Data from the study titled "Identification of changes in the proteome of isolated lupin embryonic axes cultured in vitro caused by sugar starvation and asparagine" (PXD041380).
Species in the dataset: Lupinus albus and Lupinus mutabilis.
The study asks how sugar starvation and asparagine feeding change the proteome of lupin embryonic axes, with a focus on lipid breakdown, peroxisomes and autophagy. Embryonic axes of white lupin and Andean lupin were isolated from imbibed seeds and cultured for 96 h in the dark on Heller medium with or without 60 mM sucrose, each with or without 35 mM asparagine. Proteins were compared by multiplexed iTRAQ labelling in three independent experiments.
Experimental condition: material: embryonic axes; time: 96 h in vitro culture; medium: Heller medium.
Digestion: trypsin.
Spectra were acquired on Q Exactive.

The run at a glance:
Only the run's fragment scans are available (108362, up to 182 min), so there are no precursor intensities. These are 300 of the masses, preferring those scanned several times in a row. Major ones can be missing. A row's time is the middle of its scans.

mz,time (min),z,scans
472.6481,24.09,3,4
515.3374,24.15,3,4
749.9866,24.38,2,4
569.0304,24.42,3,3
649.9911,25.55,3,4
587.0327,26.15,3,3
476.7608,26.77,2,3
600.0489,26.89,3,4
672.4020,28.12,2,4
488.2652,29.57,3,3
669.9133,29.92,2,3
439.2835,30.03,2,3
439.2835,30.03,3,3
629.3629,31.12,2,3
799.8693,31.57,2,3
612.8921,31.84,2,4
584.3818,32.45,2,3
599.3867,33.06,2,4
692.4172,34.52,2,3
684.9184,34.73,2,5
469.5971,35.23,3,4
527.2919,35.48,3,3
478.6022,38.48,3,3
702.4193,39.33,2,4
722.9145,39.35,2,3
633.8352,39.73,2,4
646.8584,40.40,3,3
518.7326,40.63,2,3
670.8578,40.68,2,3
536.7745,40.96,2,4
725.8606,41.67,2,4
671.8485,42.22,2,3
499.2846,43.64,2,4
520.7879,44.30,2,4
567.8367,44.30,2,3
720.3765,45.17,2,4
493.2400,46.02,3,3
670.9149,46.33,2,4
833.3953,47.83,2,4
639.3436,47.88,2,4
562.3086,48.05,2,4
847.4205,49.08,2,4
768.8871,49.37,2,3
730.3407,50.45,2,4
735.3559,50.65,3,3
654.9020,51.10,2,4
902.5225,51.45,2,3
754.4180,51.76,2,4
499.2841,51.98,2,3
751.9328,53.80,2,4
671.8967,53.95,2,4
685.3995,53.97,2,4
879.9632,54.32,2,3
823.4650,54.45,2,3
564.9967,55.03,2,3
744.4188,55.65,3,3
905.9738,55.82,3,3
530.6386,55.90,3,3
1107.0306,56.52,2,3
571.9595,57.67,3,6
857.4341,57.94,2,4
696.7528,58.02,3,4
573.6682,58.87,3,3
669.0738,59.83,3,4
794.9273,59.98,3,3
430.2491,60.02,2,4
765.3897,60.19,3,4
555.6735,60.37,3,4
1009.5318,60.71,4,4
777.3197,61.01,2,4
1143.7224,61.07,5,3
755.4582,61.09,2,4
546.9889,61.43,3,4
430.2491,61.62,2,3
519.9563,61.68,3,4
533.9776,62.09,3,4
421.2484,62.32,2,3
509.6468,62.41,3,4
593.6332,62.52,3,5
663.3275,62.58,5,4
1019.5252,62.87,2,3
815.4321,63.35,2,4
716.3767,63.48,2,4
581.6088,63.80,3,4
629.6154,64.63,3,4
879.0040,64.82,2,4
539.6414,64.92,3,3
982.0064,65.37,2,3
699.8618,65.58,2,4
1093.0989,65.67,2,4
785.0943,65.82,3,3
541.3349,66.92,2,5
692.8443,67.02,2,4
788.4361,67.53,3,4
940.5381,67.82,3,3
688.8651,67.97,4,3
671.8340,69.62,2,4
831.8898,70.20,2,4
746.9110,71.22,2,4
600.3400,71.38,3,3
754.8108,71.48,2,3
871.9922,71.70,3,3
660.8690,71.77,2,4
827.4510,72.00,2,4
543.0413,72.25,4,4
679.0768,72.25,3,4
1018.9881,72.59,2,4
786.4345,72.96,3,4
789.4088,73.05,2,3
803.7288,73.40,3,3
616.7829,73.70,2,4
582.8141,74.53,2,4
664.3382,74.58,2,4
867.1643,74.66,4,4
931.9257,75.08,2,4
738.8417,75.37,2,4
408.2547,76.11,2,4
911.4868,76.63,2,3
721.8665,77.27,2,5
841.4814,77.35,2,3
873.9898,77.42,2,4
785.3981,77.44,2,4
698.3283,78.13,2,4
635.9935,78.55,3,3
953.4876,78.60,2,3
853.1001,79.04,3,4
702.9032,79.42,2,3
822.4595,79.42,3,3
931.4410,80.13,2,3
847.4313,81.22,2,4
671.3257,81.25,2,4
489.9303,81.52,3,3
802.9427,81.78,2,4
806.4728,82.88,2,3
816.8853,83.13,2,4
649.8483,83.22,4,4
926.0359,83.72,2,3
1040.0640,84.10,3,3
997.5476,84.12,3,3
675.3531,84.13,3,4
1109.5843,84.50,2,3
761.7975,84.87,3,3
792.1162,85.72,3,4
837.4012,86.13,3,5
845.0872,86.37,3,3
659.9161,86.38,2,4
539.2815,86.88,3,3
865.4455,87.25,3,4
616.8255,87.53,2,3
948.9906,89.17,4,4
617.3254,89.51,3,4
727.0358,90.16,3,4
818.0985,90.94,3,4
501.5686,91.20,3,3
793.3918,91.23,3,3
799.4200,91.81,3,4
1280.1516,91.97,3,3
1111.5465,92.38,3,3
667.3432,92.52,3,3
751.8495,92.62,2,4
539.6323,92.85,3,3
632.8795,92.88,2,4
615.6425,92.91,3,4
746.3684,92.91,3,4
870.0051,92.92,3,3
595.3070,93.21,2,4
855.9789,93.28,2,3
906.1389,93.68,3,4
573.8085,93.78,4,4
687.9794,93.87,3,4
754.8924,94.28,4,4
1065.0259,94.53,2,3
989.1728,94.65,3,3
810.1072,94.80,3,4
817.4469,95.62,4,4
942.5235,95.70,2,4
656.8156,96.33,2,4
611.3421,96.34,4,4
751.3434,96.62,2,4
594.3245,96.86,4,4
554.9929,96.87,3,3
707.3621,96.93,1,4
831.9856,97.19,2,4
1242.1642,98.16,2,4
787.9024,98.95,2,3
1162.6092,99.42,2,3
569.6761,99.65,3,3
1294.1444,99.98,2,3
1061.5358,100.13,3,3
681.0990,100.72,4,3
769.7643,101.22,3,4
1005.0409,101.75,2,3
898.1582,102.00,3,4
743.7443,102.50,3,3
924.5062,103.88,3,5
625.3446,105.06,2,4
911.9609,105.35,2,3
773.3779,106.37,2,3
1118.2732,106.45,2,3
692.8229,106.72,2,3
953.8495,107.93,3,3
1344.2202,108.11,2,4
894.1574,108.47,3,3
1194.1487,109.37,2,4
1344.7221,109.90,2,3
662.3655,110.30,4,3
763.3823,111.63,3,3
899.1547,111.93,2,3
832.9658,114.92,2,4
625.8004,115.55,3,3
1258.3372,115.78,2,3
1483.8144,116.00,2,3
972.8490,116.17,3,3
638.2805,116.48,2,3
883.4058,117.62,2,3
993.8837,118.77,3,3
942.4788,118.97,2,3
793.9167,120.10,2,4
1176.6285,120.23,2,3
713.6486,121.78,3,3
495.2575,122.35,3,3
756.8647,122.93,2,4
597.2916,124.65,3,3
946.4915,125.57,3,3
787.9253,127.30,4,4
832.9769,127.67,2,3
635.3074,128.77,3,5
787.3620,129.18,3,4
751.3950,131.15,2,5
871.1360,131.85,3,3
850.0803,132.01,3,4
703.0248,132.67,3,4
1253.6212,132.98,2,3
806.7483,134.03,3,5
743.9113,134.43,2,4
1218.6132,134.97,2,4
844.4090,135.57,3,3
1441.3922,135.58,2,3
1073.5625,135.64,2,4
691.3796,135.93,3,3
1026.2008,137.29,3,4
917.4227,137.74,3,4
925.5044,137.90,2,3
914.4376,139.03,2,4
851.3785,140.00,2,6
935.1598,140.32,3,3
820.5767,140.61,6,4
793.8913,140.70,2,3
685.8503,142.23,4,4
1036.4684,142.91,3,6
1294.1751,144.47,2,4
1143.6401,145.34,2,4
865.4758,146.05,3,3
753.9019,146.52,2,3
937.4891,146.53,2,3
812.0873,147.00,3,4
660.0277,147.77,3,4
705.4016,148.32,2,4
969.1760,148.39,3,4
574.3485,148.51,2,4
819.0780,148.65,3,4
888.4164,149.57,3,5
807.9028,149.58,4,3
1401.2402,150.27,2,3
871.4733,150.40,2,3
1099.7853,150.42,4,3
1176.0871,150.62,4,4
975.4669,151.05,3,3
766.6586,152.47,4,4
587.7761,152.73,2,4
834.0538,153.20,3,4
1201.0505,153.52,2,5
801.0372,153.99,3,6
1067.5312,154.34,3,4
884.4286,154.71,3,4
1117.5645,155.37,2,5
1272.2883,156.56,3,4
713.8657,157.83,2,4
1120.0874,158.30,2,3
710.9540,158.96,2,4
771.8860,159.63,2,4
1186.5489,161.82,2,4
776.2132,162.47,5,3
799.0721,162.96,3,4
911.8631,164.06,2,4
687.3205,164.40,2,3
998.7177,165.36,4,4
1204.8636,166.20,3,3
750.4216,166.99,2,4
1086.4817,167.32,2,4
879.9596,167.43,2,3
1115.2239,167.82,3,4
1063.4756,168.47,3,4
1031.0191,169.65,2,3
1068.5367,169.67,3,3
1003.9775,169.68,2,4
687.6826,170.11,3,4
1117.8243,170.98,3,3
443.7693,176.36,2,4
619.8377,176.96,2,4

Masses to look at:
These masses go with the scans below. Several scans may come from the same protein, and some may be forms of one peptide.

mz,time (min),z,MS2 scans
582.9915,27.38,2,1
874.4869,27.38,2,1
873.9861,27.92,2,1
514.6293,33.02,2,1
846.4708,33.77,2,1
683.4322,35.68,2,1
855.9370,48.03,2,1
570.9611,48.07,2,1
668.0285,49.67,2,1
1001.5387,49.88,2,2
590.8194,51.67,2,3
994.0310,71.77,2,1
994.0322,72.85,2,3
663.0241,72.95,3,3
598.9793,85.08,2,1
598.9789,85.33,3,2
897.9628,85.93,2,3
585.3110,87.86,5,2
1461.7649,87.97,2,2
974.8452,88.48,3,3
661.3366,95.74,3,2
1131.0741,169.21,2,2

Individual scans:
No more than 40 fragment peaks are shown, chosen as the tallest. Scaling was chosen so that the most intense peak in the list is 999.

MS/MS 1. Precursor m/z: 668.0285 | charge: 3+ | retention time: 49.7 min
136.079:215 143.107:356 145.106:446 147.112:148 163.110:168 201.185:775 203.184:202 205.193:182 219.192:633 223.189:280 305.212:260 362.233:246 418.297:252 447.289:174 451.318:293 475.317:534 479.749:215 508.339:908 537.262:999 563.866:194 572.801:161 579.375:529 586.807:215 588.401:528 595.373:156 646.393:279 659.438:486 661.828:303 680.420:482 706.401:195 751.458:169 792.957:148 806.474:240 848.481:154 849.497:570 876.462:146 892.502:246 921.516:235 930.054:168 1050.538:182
Identified fragments: 451.318 = y1, 508.339 = y2, 579.375 = y3, 680.420 = y4, 751.458 = y5, 362.233 = b1, 475.317 = b2, 588.401 = b3, 659.438 = b4, 806.474 = b5, 1050.538 = b7, 848.481 = y6-NH3, 305.212 = tag ion
Interpretation: (+304.21)-GILAM(+15.99)DESNATAGK(+304.21), very high
From: Fructose-bisphosphate aldolase (Lalb_Chr03g0025361, A0A6A4QUC1, Lupinus albus)

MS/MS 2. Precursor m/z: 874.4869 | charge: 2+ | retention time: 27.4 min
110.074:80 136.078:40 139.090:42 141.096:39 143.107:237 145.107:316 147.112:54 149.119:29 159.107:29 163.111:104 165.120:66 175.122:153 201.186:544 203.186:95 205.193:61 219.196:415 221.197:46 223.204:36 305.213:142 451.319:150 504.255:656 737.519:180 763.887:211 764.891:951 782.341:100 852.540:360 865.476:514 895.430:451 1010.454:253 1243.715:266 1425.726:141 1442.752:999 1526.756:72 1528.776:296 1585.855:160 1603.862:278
Identified fragments: 175.122 = y1, 504.255 = y4, 782.341 = y6, 895.430 = y7, 1010.454 = y8, 737.519 = b1, 852.540 = b2, 1243.715 = b5, 865.476 = precursor-NH3 2+, 136.078 = imm. Y, 305.213 = tag ion
Interpretation: (+304.21)-K(+304.21)DIYDNQSR isolated at M+1, very high
From: Putative cellulose synthase (UDP-forming) (Lalb_Chr12g0210601, A0A6A4PPM5, Lupinus albus)

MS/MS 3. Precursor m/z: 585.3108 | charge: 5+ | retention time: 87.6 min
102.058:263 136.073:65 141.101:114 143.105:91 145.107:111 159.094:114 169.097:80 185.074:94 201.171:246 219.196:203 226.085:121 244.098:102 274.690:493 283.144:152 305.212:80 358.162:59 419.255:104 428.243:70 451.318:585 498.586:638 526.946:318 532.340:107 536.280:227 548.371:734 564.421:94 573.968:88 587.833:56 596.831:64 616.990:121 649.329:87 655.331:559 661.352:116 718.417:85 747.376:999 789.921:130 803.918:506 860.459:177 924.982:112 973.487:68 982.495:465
Identified fragments: 451.318 = y1, 548.371 = y2, 274.690 = y2 2+, 419.255 = b1, 532.340 = b2, 718.417 = b3, 428.243 = b4 2+, 596.831 = b7 2+, 661.352 = b8 2+, 747.376 = b10 2+, 498.586 = b10 3+, 803.918 = b11 2+, 536.280 = b11 3+, 860.459 = b12 2+, 924.982 = b13 2+, 616.990 = b13 3+, 982.495 = b14 2+, 655.331 = b14 3+, 973.487 = b14-H2O 2+, 141.101 = int PA-CO, 169.097 = int PA, 358.162 = int LED, 159.094 = imm. W, 305.212 = tag ion
Interpretation: (+304.21)-NLWHLSHEGDILEDPANEPK(+304.21), very high
From: argininosuccinate synthase (Lalb_Chr07g0183341, A0A6A4Q8S9, Lupinus albus)

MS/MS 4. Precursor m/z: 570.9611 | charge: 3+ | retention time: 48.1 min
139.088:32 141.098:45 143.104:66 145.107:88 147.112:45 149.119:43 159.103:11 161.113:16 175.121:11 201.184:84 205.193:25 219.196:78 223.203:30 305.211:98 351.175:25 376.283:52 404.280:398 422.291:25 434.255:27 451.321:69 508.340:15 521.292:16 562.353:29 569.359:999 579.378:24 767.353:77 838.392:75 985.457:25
Identified fragments: 451.321 = y1, 579.378 = y2, 434.255 = b1, 521.292 = b2, 767.353 = b4, 838.392 = b5, 985.457 = b6, 562.353 = y2-NH3, 305.211 = tag ion
Interpretation: (+304.21)-ESMDAFM(+15.99)QK(+304.21), high
From: argininosuccinate synthase (Lalb_Chr07g0183341, A0A6A4Q8S9, Lupinus albus)

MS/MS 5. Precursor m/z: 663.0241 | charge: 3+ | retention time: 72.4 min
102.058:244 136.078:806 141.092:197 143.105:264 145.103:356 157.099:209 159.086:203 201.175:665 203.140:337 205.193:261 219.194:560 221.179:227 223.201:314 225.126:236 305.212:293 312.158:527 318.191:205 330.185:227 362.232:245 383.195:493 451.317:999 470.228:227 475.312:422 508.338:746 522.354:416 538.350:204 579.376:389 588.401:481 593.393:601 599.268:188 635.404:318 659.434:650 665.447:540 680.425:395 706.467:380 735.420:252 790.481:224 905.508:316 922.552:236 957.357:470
Against scan 1, the neutral mass is about 15.01 Da lighter. Shared peaks include that scan's b1, b2, b3, b4, y1, y2, y3 and y4.
Identified fragments: 451.317 = y1, 508.338 = y2, 579.376 = y3, 680.425 = y4, 362.232 = b1, 475.312 = b2, 588.401 = b3, 659.434 = b4, 790.481 = b5, 905.508 = b6, 305.212 = tag ion
Interpretation: (+304.21)-GILAMDESN(+0.98)ATAGK(+304.21), high
From: Fructose-bisphosphate aldolase (Lalb_Chr03g0025361, A0A6A4QUC1, Lupinus albus)

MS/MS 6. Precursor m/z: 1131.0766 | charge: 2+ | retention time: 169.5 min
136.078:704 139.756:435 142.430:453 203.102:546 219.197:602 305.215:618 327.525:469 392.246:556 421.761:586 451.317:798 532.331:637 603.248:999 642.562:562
Identified fragments: none
Interpretation: no confident match

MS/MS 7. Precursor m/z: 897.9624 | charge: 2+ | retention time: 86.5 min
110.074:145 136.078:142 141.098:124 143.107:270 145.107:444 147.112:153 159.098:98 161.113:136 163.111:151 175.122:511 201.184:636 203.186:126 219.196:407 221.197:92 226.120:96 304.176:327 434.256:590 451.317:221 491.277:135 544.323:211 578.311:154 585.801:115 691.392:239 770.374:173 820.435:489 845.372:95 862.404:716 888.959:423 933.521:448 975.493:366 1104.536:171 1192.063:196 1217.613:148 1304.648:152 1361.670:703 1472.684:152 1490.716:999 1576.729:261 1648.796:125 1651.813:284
Identified fragments: 175.122 = y1, 862.404 = y7, 975.493 = y8, 1104.536 = y9, 1217.613 = y10, 1304.648 = y11, 1361.670 = y12, 434.256 = b1, 491.277 = b2, 578.311 = b3, 691.392 = b4, 820.435 = b5, 933.521 = b6, 845.372 = y7-NH3, 888.959 = precursor-H2O 2+, 226.120 = int PQ
Interpretation: (+304.21)-EGSLELPQGFEER, very high
From: Soyasaponin III rhamnosyltransferase (Lalb_Chr20g0123141, A0A6A4NZP1, Lupinus albus)

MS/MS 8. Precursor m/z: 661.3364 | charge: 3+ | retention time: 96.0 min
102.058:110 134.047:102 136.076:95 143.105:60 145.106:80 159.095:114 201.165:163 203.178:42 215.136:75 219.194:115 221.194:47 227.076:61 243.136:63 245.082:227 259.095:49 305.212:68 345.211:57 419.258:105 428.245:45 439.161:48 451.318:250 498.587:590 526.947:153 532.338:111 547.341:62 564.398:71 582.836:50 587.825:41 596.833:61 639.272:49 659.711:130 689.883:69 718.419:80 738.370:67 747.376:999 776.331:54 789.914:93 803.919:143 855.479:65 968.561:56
Compared with scan 3, the neutral mass is about 940.53 Da lighter. Shared peaks include that scan's b1, b2, b3, b4 2+, b7 2+, b10 2+ and b11 2+.
Identified fragments: 134.047 = y1, 419.258 = b1, 532.338 = b2, 718.419 = b3, 855.479 = b4, 428.245 = b4 2+, 968.561 = b5, 596.833 = b7 2+, 747.376 = b10 2+, 803.919 = b11 2+, 587.825 = b7-H2O 2+, 738.370 = b10-H2O 2+, 439.161 = int HEGD, 305.212 = tag ion
Interpretation: (+304.21)-NLWHLSHEGDILED, very high
From: argininosuccinate synthase (Lalb_Chr07g0183341, A0A6A4Q8S9, Lupinus albus)

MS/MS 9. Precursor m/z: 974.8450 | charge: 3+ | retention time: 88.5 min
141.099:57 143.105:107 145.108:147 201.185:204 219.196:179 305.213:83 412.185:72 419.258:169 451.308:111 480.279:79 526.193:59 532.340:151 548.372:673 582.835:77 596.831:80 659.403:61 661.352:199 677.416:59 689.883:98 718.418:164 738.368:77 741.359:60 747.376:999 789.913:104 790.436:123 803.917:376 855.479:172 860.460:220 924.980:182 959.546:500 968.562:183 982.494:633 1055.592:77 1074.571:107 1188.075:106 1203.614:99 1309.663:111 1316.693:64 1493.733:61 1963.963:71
Same neutral mass as scan 3, at another charge. Recurring here: scan 3's b7 2+, b8 2+, b10 2+, b11 2+, b12 2+, b13 2+, b14 2+ and y2.
Identified fragments: 548.372 = y2, 677.416 = y3, 959.546 = y6, 480.279 = y6 2+, 1074.571 = y7, 1203.614 = y8, 1316.693 = y9, 419.258 = b1, 532.340 = b2, 718.418 = b3, 855.479 = b4, 968.562 = b5, 1055.592 = b6, 596.831 = b7 2+, 661.352 = b8 2+, 1493.733 = b10, 747.376 = b10 2+, 803.917 = b11 2+, 860.460 = b12 2+, 924.980 = b13 2+, 1963.963 = b14, 982.494 = b14 2+, 1188.075 = b18 2+, 659.403 = y3-H2O, 738.368 = b10-H2O 2+, 412.185 = int PANE, 305.213 = tag ion
Interpretation: (+304.21)-NLWHLSHEGDILEDPANEPK(+304.21), very high
From: argininosuccinate synthase (Lalb_Chr07g0183341, A0A6A4Q8S9, Lupinus albus)

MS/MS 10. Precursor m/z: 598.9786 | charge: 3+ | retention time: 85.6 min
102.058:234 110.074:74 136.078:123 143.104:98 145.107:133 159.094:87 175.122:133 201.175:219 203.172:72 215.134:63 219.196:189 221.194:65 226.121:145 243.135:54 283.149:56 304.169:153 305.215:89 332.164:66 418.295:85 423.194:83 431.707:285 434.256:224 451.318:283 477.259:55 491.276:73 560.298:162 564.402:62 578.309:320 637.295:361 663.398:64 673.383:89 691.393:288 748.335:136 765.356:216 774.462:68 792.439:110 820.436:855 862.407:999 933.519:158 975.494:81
The same neutral mass as scan 7, in a different charge state. The peaks in common include scan 7's b2, b3, b4, b5, b6, y1, y7 and y8.
Identified fragments: 175.122 = y1, 637.295 = y5, 765.356 = y6, 862.407 = y7, 431.707 = y7 2+, 975.494 = y8, 434.256 = b1, 491.276 = b2, 578.309 = b3, 691.393 = b4, 820.436 = b5, 933.519 = b6, 748.335 = y6-NH3, 423.194 = y7-NH3 2+, 560.298 = b3-H2O, 673.383 = b4-H2O, 663.398 = a4, 792.439 = a5, 226.121 = int PQ, 243.135 = int LE, 305.215 = tag ion
Interpretation: (+304.21)-EGSLELPQGFEER, very high
From: Soyasaponin III rhamnosyltransferase (Lalb_Chr20g0123141, A0A6A4NZP1, Lupinus albus)

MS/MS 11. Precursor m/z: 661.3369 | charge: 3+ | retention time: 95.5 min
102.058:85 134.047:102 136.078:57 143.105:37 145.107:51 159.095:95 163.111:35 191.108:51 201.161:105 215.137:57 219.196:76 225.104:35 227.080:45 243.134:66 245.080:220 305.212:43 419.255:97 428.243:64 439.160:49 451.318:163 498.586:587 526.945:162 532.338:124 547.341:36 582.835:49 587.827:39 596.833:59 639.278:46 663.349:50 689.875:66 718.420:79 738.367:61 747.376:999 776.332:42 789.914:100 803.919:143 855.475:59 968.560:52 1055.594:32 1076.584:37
The same precursor as scan 8. The peaks in common include that scan's b3, b4, b4 2+, b5, b7 2+, b10 2+, b11 2+ and y1.
Identified fragments: 134.047 = y1, 419.255 = b1, 532.338 = b2, 718.420 = b3, 855.475 = b4, 428.243 = b4 2+, 968.560 = b5, 1055.594 = b6, 596.833 = b7 2+, 689.875 = b9 2+, 747.376 = b10 2+, 803.919 = b11 2+, 245.080 = y2-H2O, 587.827 = b7-H2O 2+, 738.367 = b10-H2O 2+, 243.134 = int LE, 439.160 = int HEGD, 159.095 = imm. W, 305.212 = tag ion
Interpretation: (+304.21)-NLWHLSHEGDILED, very high
From: argininosuccinate synthase (Lalb_Chr07g0183341, A0A6A4Q8S9, Lupinus albus)

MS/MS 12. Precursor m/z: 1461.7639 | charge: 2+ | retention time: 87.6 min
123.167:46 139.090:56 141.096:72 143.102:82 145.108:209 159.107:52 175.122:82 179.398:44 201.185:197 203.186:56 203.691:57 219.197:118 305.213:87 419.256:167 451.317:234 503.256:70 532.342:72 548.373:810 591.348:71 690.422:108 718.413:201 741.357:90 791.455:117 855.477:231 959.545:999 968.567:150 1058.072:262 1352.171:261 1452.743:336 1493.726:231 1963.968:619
The same neutral mass as scan 9, at another charge. The peaks in common include that scan's b2, b3, b4, b5, b10, b14, y2 and y6.
Identified fragments: 451.317 = y1, 548.373 = y2, 791.455 = y4, 959.545 = y6, 419.256 = b1, 532.342 = b2, 718.413 = b3, 855.477 = b4, 968.567 = b5, 1493.726 = b10, 1963.968 = b14, 690.422 = a3, 1452.743 = precursor-H2O 2+, 305.213 = tag ion
Interpretation: (+304.21)-NLWHLSHEGDILEDPANEPK(+304.21), very high
From: argininosuccinate synthase (Lalb_Chr07g0183341, A0A6A4Q8S9, Lupinus albus)

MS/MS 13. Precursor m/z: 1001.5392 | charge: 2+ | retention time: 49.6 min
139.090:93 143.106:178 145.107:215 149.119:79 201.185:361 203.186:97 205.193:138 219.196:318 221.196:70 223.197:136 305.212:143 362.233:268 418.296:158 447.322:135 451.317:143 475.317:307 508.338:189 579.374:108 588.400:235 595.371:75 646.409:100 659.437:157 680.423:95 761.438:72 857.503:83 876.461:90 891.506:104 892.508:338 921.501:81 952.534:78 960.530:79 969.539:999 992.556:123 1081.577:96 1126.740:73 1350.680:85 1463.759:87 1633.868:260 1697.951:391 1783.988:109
The same neutral mass as scan 1, in a different charge state and at about the same time. The peaks in common include scan 1's b1, b2, b3, b4, y1, y2, y3 and y4.
Identified fragments: 451.317 = y1, 508.338 = y2, 579.374 = y3, 680.423 = y4, 952.534 = y7, 1081.577 = y8, 362.233 = b1, 475.317 = b2, 588.400 = b3, 659.437 = b4, 921.501 = b6, 1350.680 = y11-CH4SO, 1463.759 = y12-CH4SO, 857.503 = b6-CH4SO, 447.322 = a2, 969.539 = precursor-CH4SO 2+, 305.212 = tag ion
Interpretation: (+304.21)-GILAM(+15.99)DESNATAGK(+304.21), very high
From: Fructose-bisphosphate aldolase (Lalb_Chr03g0025361, A0A6A4QUC1, Lupinus albus)
Likely also present: (+304.21)-LLDDDK(+304.21)VSGK(+304.21), charge 2, m/z 1001.60; its peaks: 595.371 = y3, 646.409 = b3, 876.461 = b5, 1126.740 = y5

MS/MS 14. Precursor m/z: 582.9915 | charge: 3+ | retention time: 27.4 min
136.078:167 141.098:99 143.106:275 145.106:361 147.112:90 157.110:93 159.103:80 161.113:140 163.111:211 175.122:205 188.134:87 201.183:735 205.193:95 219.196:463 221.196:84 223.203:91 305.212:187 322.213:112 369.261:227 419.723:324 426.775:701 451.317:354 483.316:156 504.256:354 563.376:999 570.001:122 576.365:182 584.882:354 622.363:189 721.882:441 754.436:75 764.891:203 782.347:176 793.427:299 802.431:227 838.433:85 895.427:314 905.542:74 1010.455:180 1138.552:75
Identified fragments: 175.122 = y1, 504.256 = y4, 782.347 = y6, 895.427 = y7, 1010.455 = y8, 369.261 = b1 2+, 426.775 = b2 2+, 483.316 = b3 2+, 622.363 = b5 2+, 157.110 = y1-H2O, 136.078 = imm. Y, 305.212 = tag ion
Interpretation: (+304.21)-K(+304.21)DIYDNQSR, very high
From: Putative cellulose synthase (UDP-forming) (Lalb_Chr12g0210601, A0A6A4PPM5, Lupinus albus)

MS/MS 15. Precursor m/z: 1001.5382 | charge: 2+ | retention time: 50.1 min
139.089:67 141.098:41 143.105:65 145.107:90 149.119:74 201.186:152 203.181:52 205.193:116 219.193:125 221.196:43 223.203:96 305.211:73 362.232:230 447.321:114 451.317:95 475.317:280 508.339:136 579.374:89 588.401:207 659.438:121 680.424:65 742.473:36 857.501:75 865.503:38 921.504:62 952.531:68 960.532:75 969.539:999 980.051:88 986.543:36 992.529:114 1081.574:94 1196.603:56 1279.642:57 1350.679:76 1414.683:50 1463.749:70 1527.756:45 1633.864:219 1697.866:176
The same neutral mass as scan 1, in a different charge state and at about the same time. The peaks in common include scan 1's b1, b2, b3, b4, y1, y2, y3 and y4.
Identified fragments: 451.317 = y1, 508.339 = y2, 579.374 = y3, 680.424 = y4, 865.503 = y6, 952.531 = y7, 1081.574 = y8, 1196.603 = y9, 1414.683 = y11, 1527.756 = y12, 362.232 = b1, 475.317 = b2, 588.401 = b3, 659.438 = b4, 921.504 = b6, 1279.642 = y10-CH4SO, 1350.679 = y11-CH4SO, 742.473 = b5-CH4SO, 857.501 = b6-CH4SO, 986.543 = b7-CH4SO, 447.321 = a2, 969.539 = precursor-CH4SO 2+, 992.529 = precursor-H2O 2+, 305.211 = tag ion
Interpretation: (+304.21)-GILAM(+15.99)DESNATAGK(+304.21), very high
From: Fructose-bisphosphate aldolase (Lalb_Chr03g0025361, A0A6A4QUC1, Lupinus albus)

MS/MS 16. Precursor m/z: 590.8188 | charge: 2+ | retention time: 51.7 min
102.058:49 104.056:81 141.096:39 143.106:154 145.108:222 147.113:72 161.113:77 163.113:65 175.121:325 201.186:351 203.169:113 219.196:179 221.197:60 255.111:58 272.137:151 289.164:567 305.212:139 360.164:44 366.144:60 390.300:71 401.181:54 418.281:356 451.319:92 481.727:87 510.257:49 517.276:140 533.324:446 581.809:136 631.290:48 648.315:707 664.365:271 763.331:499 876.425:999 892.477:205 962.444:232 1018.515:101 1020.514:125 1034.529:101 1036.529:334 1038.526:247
Identified fragments: 175.121 = y1, 289.164 = y2, 517.276 = y4, 648.315 = y5, 763.331 = y6, 533.324 = b2, 664.365 = b3, 892.477 = b5, 272.137 = y2-NH3, 401.181 = y3-NH3, 631.290 = y5-NH3, 390.300 = a1, 581.809 = precursor-H2O 2+, 104.056 = imm. M, 305.212 = tag ion
Interpretation: (+304.21)-IDMVENR, very high
From: argininosuccinate synthase (Lalb_Chr07g0183341, A0A6A4Q8S9, Lupinus albus)

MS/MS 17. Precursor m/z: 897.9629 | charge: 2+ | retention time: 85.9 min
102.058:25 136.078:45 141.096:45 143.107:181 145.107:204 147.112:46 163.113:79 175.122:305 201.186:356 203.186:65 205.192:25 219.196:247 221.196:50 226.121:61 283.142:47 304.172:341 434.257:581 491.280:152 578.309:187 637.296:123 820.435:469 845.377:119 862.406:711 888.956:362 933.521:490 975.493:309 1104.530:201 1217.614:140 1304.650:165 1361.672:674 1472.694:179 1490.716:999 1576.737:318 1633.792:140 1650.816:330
Same precursor as scan 7. Recurring here: that scan's b6, y1, y7, y8, y9, y10, y11 and y12.
Identified fragments: 175.122 = y1, 637.296 = y5, 862.406 = y7, 975.493 = y8, 1104.530 = y9, 1217.614 = y10, 1304.650 = y11, 1361.672 = y12, 434.257 = b1, 491.280 = b2, 578.309 = b3, 820.435 = b5, 933.521 = b6, 845.377 = y7-NH3, 888.956 = precursor-H2O 2+, 226.121 = int PQ, 283.142 = int PQG
Interpretation: (+304.21)-EGSLELPQGFEER, very high
From: Soyasaponin III rhamnosyltransferase (Lalb_Chr20g0123141, A0A6A4NZP1, Lupinus albus)

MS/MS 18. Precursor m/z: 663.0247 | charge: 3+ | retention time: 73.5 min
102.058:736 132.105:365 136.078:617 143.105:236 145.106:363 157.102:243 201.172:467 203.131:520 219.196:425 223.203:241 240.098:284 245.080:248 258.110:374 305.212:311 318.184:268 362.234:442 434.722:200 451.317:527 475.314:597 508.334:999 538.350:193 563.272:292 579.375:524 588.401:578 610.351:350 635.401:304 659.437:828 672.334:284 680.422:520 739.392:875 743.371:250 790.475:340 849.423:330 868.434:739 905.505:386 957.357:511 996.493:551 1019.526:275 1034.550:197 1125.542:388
The same precursor as scan 5. Shared peaks include scan 5's b3, b4, b5, b6, y1, y2, y3 and y4.
Identified fragments: 451.317 = y1, 508.334 = y2, 579.375 = y3, 680.422 = y4, 362.234 = b1, 475.314 = b2, 588.401 = b3, 659.437 = b4, 790.475 = b5, 905.505 = b6, 1034.550 = b7, 305.212 = tag ion
Interpretation: (+304.21)-GILAMDESN(+0.98)ATAGK(+304.21), high; alternatively (+304.21)-GILAMDESNATAGK(+304.21) isolated at M+1, very low
Deamidation and a 13C precursor both add about 1 Da.
From: Fructose-bisphosphate aldolase (Lalb_Chr03g0025361, A0A6A4QUC1, Lupinus albus)

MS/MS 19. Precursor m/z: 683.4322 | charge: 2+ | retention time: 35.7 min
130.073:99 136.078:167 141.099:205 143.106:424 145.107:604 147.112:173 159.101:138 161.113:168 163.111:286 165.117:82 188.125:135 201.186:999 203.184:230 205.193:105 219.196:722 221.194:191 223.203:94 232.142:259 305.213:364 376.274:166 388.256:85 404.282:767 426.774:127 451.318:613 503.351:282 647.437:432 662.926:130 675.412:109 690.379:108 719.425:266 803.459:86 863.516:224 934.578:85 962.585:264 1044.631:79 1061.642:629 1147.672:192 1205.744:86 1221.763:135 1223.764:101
Identified fragments: 451.318 = y1, 647.437 = y3, 863.516 = y5, 962.585 = y6, 404.282 = b1, 503.351 = b2, 719.425 = b4, 305.213 = tag ion
Interpretation: (+304.21)-VVSEPVK(+304.21), very high
From: Putative EF-hand domain pair protein (Lalb_Chr21g0311201, A0A6A4NSU7, Lupinus albus)

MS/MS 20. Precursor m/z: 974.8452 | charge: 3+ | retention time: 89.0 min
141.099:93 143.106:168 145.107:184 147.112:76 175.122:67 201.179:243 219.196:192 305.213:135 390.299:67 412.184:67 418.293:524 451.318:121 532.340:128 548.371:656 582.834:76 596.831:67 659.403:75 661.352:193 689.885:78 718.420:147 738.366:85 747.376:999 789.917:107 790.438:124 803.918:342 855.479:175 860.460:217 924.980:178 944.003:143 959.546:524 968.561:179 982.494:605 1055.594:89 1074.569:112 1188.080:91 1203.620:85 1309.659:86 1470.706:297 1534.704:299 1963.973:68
The same neutral mass as scan 12, at another charge. Shared peaks include that scan's b2, b3, b4, b5, b14, y1, y2 and y6.
Identified fragments: 451.318 = y1, 548.371 = y2, 959.546 = y6, 1074.569 = y7, 1203.620 = y8, 532.340 = b2, 718.420 = b3, 855.479 = b4, 968.561 = b5, 1055.594 = b6, 596.831 = b7 2+, 661.352 = b8 2+, 747.376 = b10 2+, 803.918 = b11 2+, 860.460 = b12 2+, 924.980 = b13 2+, 1963.973 = b14, 982.494 = b14 2+, 1188.080 = b18 2+, 659.403 = y3-H2O, 738.366 = b10-H2O 2+, 412.184 = int PANE, 305.213 = tag ion
Interpretation: (+304.21)-NLWHLSHEGDILEDPANEPK(+304.21), very high
From: argininosuccinate synthase (Lalb_Chr07g0183341, A0A6A4Q8S9, Lupinus albus)

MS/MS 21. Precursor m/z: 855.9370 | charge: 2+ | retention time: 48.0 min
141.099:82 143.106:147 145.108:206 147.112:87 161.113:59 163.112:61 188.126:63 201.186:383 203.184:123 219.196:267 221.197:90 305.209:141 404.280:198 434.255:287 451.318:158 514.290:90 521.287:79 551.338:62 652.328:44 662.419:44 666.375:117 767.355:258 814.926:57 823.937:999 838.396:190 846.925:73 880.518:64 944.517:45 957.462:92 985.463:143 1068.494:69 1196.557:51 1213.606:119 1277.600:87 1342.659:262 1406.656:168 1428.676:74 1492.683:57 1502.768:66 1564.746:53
The same neutral mass as scan 4, at another charge and at about the same time. Shared peaks include scan 4's b1, b2, b4, b5, b6 and y1.
Identified fragments: 451.318 = y1, 944.517 = y5, 434.255 = b1, 521.287 = b2, 652.328 = b3, 767.355 = b4, 838.396 = b5, 985.463 = b6, 662.419 = y3-CH4SO, 880.518 = y5-CH4SO, 1068.494 = b7-CH4SO, 1196.557 = b8-CH4SO, 957.462 = a6, 823.937 = precursor-CH4SO 2+, 846.925 = precursor-H2O 2+
Interpretation: (+304.21)-ESMDAFM(+15.99)QK(+304.21), very high
From: argininosuccinate synthase (Lalb_Chr07g0183341, A0A6A4Q8S9, Lupinus albus)

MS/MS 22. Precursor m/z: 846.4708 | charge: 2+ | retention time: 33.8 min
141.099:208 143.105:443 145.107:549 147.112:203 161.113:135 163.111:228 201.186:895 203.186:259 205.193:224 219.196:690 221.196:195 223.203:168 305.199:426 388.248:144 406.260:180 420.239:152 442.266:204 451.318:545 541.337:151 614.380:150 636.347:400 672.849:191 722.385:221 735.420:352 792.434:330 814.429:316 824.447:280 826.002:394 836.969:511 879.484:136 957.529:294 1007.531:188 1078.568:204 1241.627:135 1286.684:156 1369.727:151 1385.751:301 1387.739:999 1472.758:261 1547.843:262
Identified fragments: 451.318 = y1, 614.380 = y2, 957.529 = y7, 1286.684 = y10, 406.260 = b1, 636.347 = b3, 735.420 = b4, 792.434 = b5, 1007.531 = b8, 1078.568 = b9, 1241.627 = b10
Interpretation: (+304.21)-TTEVGSGAAYK(+304.21), very high
From: non-specific serine/threonine protein kinase (Lalb_Chr23g0276481, A0A6A5LR76, Lupinus albus)

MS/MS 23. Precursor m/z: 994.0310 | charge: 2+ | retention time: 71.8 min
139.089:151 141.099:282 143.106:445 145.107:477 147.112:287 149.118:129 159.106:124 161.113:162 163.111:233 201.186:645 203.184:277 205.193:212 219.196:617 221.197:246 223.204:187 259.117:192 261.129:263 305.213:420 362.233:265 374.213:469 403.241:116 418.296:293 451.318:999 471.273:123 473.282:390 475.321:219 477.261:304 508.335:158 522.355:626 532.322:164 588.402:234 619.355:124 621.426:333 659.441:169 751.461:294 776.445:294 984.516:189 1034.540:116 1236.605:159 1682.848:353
The same neutral mass as scan 5, at another charge. Recurring here: scan 5's b1, b2, b3, b4, y1 and y2.
Identified fragments: 451.318 = y1, 508.335 = y2, 751.461 = y5, 477.261 = y7 2+, 362.233 = b1, 475.321 = b2, 588.402 = b3, 659.441 = b4, 1034.540 = b7, 1236.605 = b9, 305.213 = tag ion
Interpretation: (+304.21)-GILAMDESN(+0.98)ATAGK(+304.21), very high
From: Fructose-bisphosphate aldolase (Lalb_Chr03g0025361, A0A6A4QUC1, Lupinus albus)

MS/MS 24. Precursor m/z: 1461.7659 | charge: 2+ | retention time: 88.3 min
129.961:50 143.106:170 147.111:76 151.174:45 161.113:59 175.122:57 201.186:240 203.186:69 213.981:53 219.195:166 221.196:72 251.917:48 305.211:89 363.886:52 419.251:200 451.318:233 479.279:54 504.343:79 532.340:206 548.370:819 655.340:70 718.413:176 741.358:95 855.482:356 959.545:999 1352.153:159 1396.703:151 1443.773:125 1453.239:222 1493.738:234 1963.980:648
The same neutral mass as scan 3, at another charge. Shared peaks include scan 3's b1, b2, b3, y1 and y2.
Identified fragments: 451.318 = y1, 548.370 = y2, 959.545 = y6, 419.251 = b1, 532.340 = b2, 718.413 = b3, 855.482 = b4, 1493.738 = b10, 1963.980 = b14, 504.343 = a2, 1453.239 = precursor-NH3 2+, 305.211 = tag ion
Interpretation: (+304.21)-NLWHLSHEGDILEDPANEPK(+304.21), high
From: argininosuccinate synthase (Lalb_Chr07g0183341, A0A6A4Q8S9, Lupinus albus)

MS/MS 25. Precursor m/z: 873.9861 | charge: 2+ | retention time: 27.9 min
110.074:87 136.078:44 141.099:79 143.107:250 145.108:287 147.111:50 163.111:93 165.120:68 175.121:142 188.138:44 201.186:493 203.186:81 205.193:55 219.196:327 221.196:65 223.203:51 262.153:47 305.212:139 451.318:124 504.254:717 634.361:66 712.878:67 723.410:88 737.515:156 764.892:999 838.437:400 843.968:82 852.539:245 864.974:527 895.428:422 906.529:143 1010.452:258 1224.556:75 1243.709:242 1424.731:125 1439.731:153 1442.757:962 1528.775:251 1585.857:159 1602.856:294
Same neutral mass as scan 14, in a different charge state. The peaks in common include scan 14's y1, y4, y7 and y8.
Identified fragments: 175.121 = y1, 262.153 = y2, 504.254 = y4, 895.428 = y7, 1010.452 = y8, 737.515 = b1, 852.539 = b2, 1243.709 = b5, 864.974 = precursor-H2O 2+, 136.078 = imm. Y, 305.212 = tag ion
Interpretation: (+304.21)-K(+304.21)DIYDNQSR, very high
From: Putative cellulose synthase (UDP-forming) (Lalb_Chr12g0210601, A0A6A4PPM5, Lupinus albus)

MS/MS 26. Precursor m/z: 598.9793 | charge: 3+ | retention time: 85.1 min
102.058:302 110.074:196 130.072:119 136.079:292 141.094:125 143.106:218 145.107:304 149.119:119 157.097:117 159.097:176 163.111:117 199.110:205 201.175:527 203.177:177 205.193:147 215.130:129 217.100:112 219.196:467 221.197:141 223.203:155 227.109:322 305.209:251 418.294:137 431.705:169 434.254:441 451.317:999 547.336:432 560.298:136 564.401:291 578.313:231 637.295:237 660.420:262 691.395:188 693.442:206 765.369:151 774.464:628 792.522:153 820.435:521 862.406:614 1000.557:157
The same precursor as scan 10. The peaks in common include scan 10's b1, b3, b4, b5, y5, y7 and y7 2+.
Identified fragments: 637.295 = y5, 862.406 = y7, 431.705 = y7 2+, 434.254 = b1, 578.313 = b3, 691.395 = b4, 820.435 = b5, 560.298 = b3-H2O
Interpretation: (+304.21)-EGSLELPQGFEER, very high
From: Soyasaponin III rhamnosyltransferase (Lalb_Chr20g0123141, A0A6A4NZP1, Lupinus albus)

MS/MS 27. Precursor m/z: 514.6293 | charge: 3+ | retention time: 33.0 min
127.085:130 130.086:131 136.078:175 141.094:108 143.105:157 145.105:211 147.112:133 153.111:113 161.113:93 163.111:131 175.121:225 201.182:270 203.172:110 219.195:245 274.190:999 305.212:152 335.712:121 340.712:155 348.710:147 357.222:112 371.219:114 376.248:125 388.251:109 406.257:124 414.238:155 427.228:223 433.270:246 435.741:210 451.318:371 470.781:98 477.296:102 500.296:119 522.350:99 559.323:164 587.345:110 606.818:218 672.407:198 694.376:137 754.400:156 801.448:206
Identified fragments: 175.121 = y1, 274.190 = y2, 559.323 = y5, 672.407 = y6, 801.448 = y7, 371.219 = b3 2+, 435.741 = b4 2+, 587.345 = b2-NH3, 427.228 = b4-NH3 2+, 305.212 = tag ion
Interpretation: (+42.01)-EK(+304.21)HEIIGDVR, high
From: Putative alanine--glyoxylate transaminase (Lalb_Chr18g0051491, A0A6A5P201, Lupinus albus)

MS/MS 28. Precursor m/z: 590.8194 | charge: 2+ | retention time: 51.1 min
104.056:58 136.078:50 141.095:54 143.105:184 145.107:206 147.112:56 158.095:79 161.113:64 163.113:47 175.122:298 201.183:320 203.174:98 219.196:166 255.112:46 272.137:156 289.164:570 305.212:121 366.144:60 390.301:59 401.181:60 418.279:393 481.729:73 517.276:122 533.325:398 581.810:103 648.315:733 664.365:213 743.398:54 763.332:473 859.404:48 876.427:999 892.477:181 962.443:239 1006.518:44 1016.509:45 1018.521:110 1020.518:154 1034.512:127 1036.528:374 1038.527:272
The same precursor as scan 16. Shared peaks include scan 16's b2, b3, b5, y1, y2, y4, y5 and y6.
Identified fragments: 175.122 = y1, 289.164 = y2, 517.276 = y4, 648.315 = y5, 763.332 = y6, 533.325 = b2, 664.365 = b3, 892.477 = b5, 1006.518 = b6, 158.095 = y1-NH3, 272.137 = y2-NH3, 401.181 = y3-NH3, 390.301 = a1, 581.810 = precursor-H2O 2+, 104.056 = imm. M, 305.212 = tag ion
Interpretation: (+304.21)-IDMVENR, very high
From: argininosuccinate synthase (Lalb_Chr07g0183341, A0A6A4Q8S9, Lupinus albus)

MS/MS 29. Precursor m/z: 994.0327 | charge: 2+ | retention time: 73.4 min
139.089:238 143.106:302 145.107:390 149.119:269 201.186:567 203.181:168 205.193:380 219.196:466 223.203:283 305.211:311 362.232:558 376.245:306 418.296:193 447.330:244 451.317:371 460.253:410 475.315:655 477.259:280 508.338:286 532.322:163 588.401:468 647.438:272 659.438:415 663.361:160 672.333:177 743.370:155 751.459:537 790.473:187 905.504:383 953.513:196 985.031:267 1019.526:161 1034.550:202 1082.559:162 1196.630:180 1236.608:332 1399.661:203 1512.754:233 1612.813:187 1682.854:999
The same neutral mass as scan 5, in a different charge state. The peaks in common include scan 5's b1, b2, b3, b4, b5, b6, y1 and y2.
Identified fragments: 451.317 = y1, 508.338 = y2, 751.459 = y5, 953.513 = y7, 477.259 = y7 2+, 1082.559 = y8, 1399.661 = y11, 1512.754 = y12, 362.232 = b1, 475.315 = b2, 588.401 = b3, 659.438 = b4, 790.473 = b5, 905.504 = b6, 1034.550 = b7, 1236.608 = b9, 985.031 = precursor-H2O 2+, 305.211 = tag ion
Interpretation: (+304.21)-GILAMDESN(+0.98)ATAGK(+304.21), very high
From: Fructose-bisphosphate aldolase (Lalb_Chr03g0025361, A0A6A4QUC1, Lupinus albus)

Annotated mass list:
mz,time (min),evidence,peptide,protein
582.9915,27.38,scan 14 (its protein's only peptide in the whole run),(+304.21)-K(+304.21)DIYDNQSR,Putative cellulose synthase (UDP-forming) (A0A6A4PPM5) (rests on one peptide)
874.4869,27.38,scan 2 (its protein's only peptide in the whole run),(+304.21)-K(+304.21)DIYDNQSR isolated at M+1,Putative cellulose synthase (UDP-forming) (A0A6A4PPM5) (rests on one peptide)
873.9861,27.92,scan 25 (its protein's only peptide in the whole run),(+304.21)-K(+304.21)DIYDNQSR,Putative cellulose synthase (UDP-forming) (A0A6A4PPM5) (rests on one peptide)
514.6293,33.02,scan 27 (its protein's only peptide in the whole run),(+42.01)-EK(+304.21)HEIIGDVR,Putative alanine--glyoxylate transaminase (A0A6A5P201) (rests on one peptide)
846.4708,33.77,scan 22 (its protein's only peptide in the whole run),(+304.21)-TTEVGSGAAYK(+304.21),non-specific serine/threonine protein kinase (A0A6A5LR76) (rests on one peptide)
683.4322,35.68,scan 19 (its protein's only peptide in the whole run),(+304.21)-VVSEPVK(+304.21),Putative EF-hand domain pair protein (A0A6A4NSU7) (rests on one peptide)
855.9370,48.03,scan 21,(+304.21)-ESMDAFM(+15.99)QK(+304.21),argininosuccinate synthase (A0A6A4Q8S9)
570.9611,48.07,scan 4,(+304.21)-ESMDAFM(+15.99)QK(+304.21),argininosuccinate synthase (A0A6A4Q8S9)
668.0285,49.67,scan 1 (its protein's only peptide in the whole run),(+304.21)-GILAM(+15.99)DESNATAGK(+304.21),Fructose-bisphosphate aldolase (A0A6A4QUC1) (rests on one peptide)
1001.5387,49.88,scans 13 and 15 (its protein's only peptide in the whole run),(+304.21)-GILAM(+15.99)DESNATAGK(+304.21),Fructose-bisphosphate aldolase (A0A6A4QUC1) (rests on one peptide)
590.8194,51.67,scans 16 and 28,(+304.21)-IDMVENR,argininosuccinate synthase (A0A6A4Q8S9)
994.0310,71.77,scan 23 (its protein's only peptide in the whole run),(+304.21)-GILAMDESN(+0.98)ATAGK(+304.21),Fructose-bisphosphate aldolase (A0A6A4QUC1) (rests on one peptide)
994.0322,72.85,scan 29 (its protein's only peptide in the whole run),(+304.21)-GILAMDESN(+0.98)ATAGK(+304.21),Fructose-bisphosphate aldolase (A0A6A4QUC1) (rests on one peptide)
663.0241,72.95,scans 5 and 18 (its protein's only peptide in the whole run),(+304.21)-GILAMDESN(+0.98)ATAGK(+304.21),Fructose-bisphosphate aldolase (A0A6A4QUC1) (rests on one peptide)
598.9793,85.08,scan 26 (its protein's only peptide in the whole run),(+304.21)-EGSLELPQGFEER,Soyasaponin III rhamnosyltransferase (A0A6A4NZP1) (rests on one peptide)
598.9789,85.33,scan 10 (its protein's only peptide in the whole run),(+304.21)-EGSLELPQGFEER,Soyasaponin III rhamnosyltransferase (A0A6A4NZP1) (rests on one peptide)
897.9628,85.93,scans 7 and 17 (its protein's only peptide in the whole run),(+304.21)-EGSLELPQGFEER,Soyasaponin III rhamnosyltransferase (A0A6A4NZP1) (rests on one peptide)
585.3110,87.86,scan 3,(+304.21)-NLWHLSHEGDILEDPANEPK(+304.21),argininosuccinate synthase (A0A6A4Q8S9)
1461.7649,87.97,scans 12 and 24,(+304.21)-NLWHLSHEGDILEDPANEPK(+304.21),argininosuccinate synthase (A0A6A4Q8S9)
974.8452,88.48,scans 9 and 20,(+304.21)-NLWHLSHEGDILEDPANEPK(+304.21),argininosuccinate synthase (A0A6A4Q8S9)
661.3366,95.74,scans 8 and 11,(+304.21)-NLWHLSHEGDILED,argininosuccinate synthase (A0A6A4Q8S9)
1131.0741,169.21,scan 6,unknown,-

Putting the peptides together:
- Scans 3, 4, 8, 9, 11, 12, 16, 20, 21, 24 and 28: 4 peptides of argininosuccinate synthase (Lalb_Chr07g0183341, A0A6A4Q8S9, Lupinus albus). These scans cover residues 259-278, 336-342 and 402-410 of its 479 residues.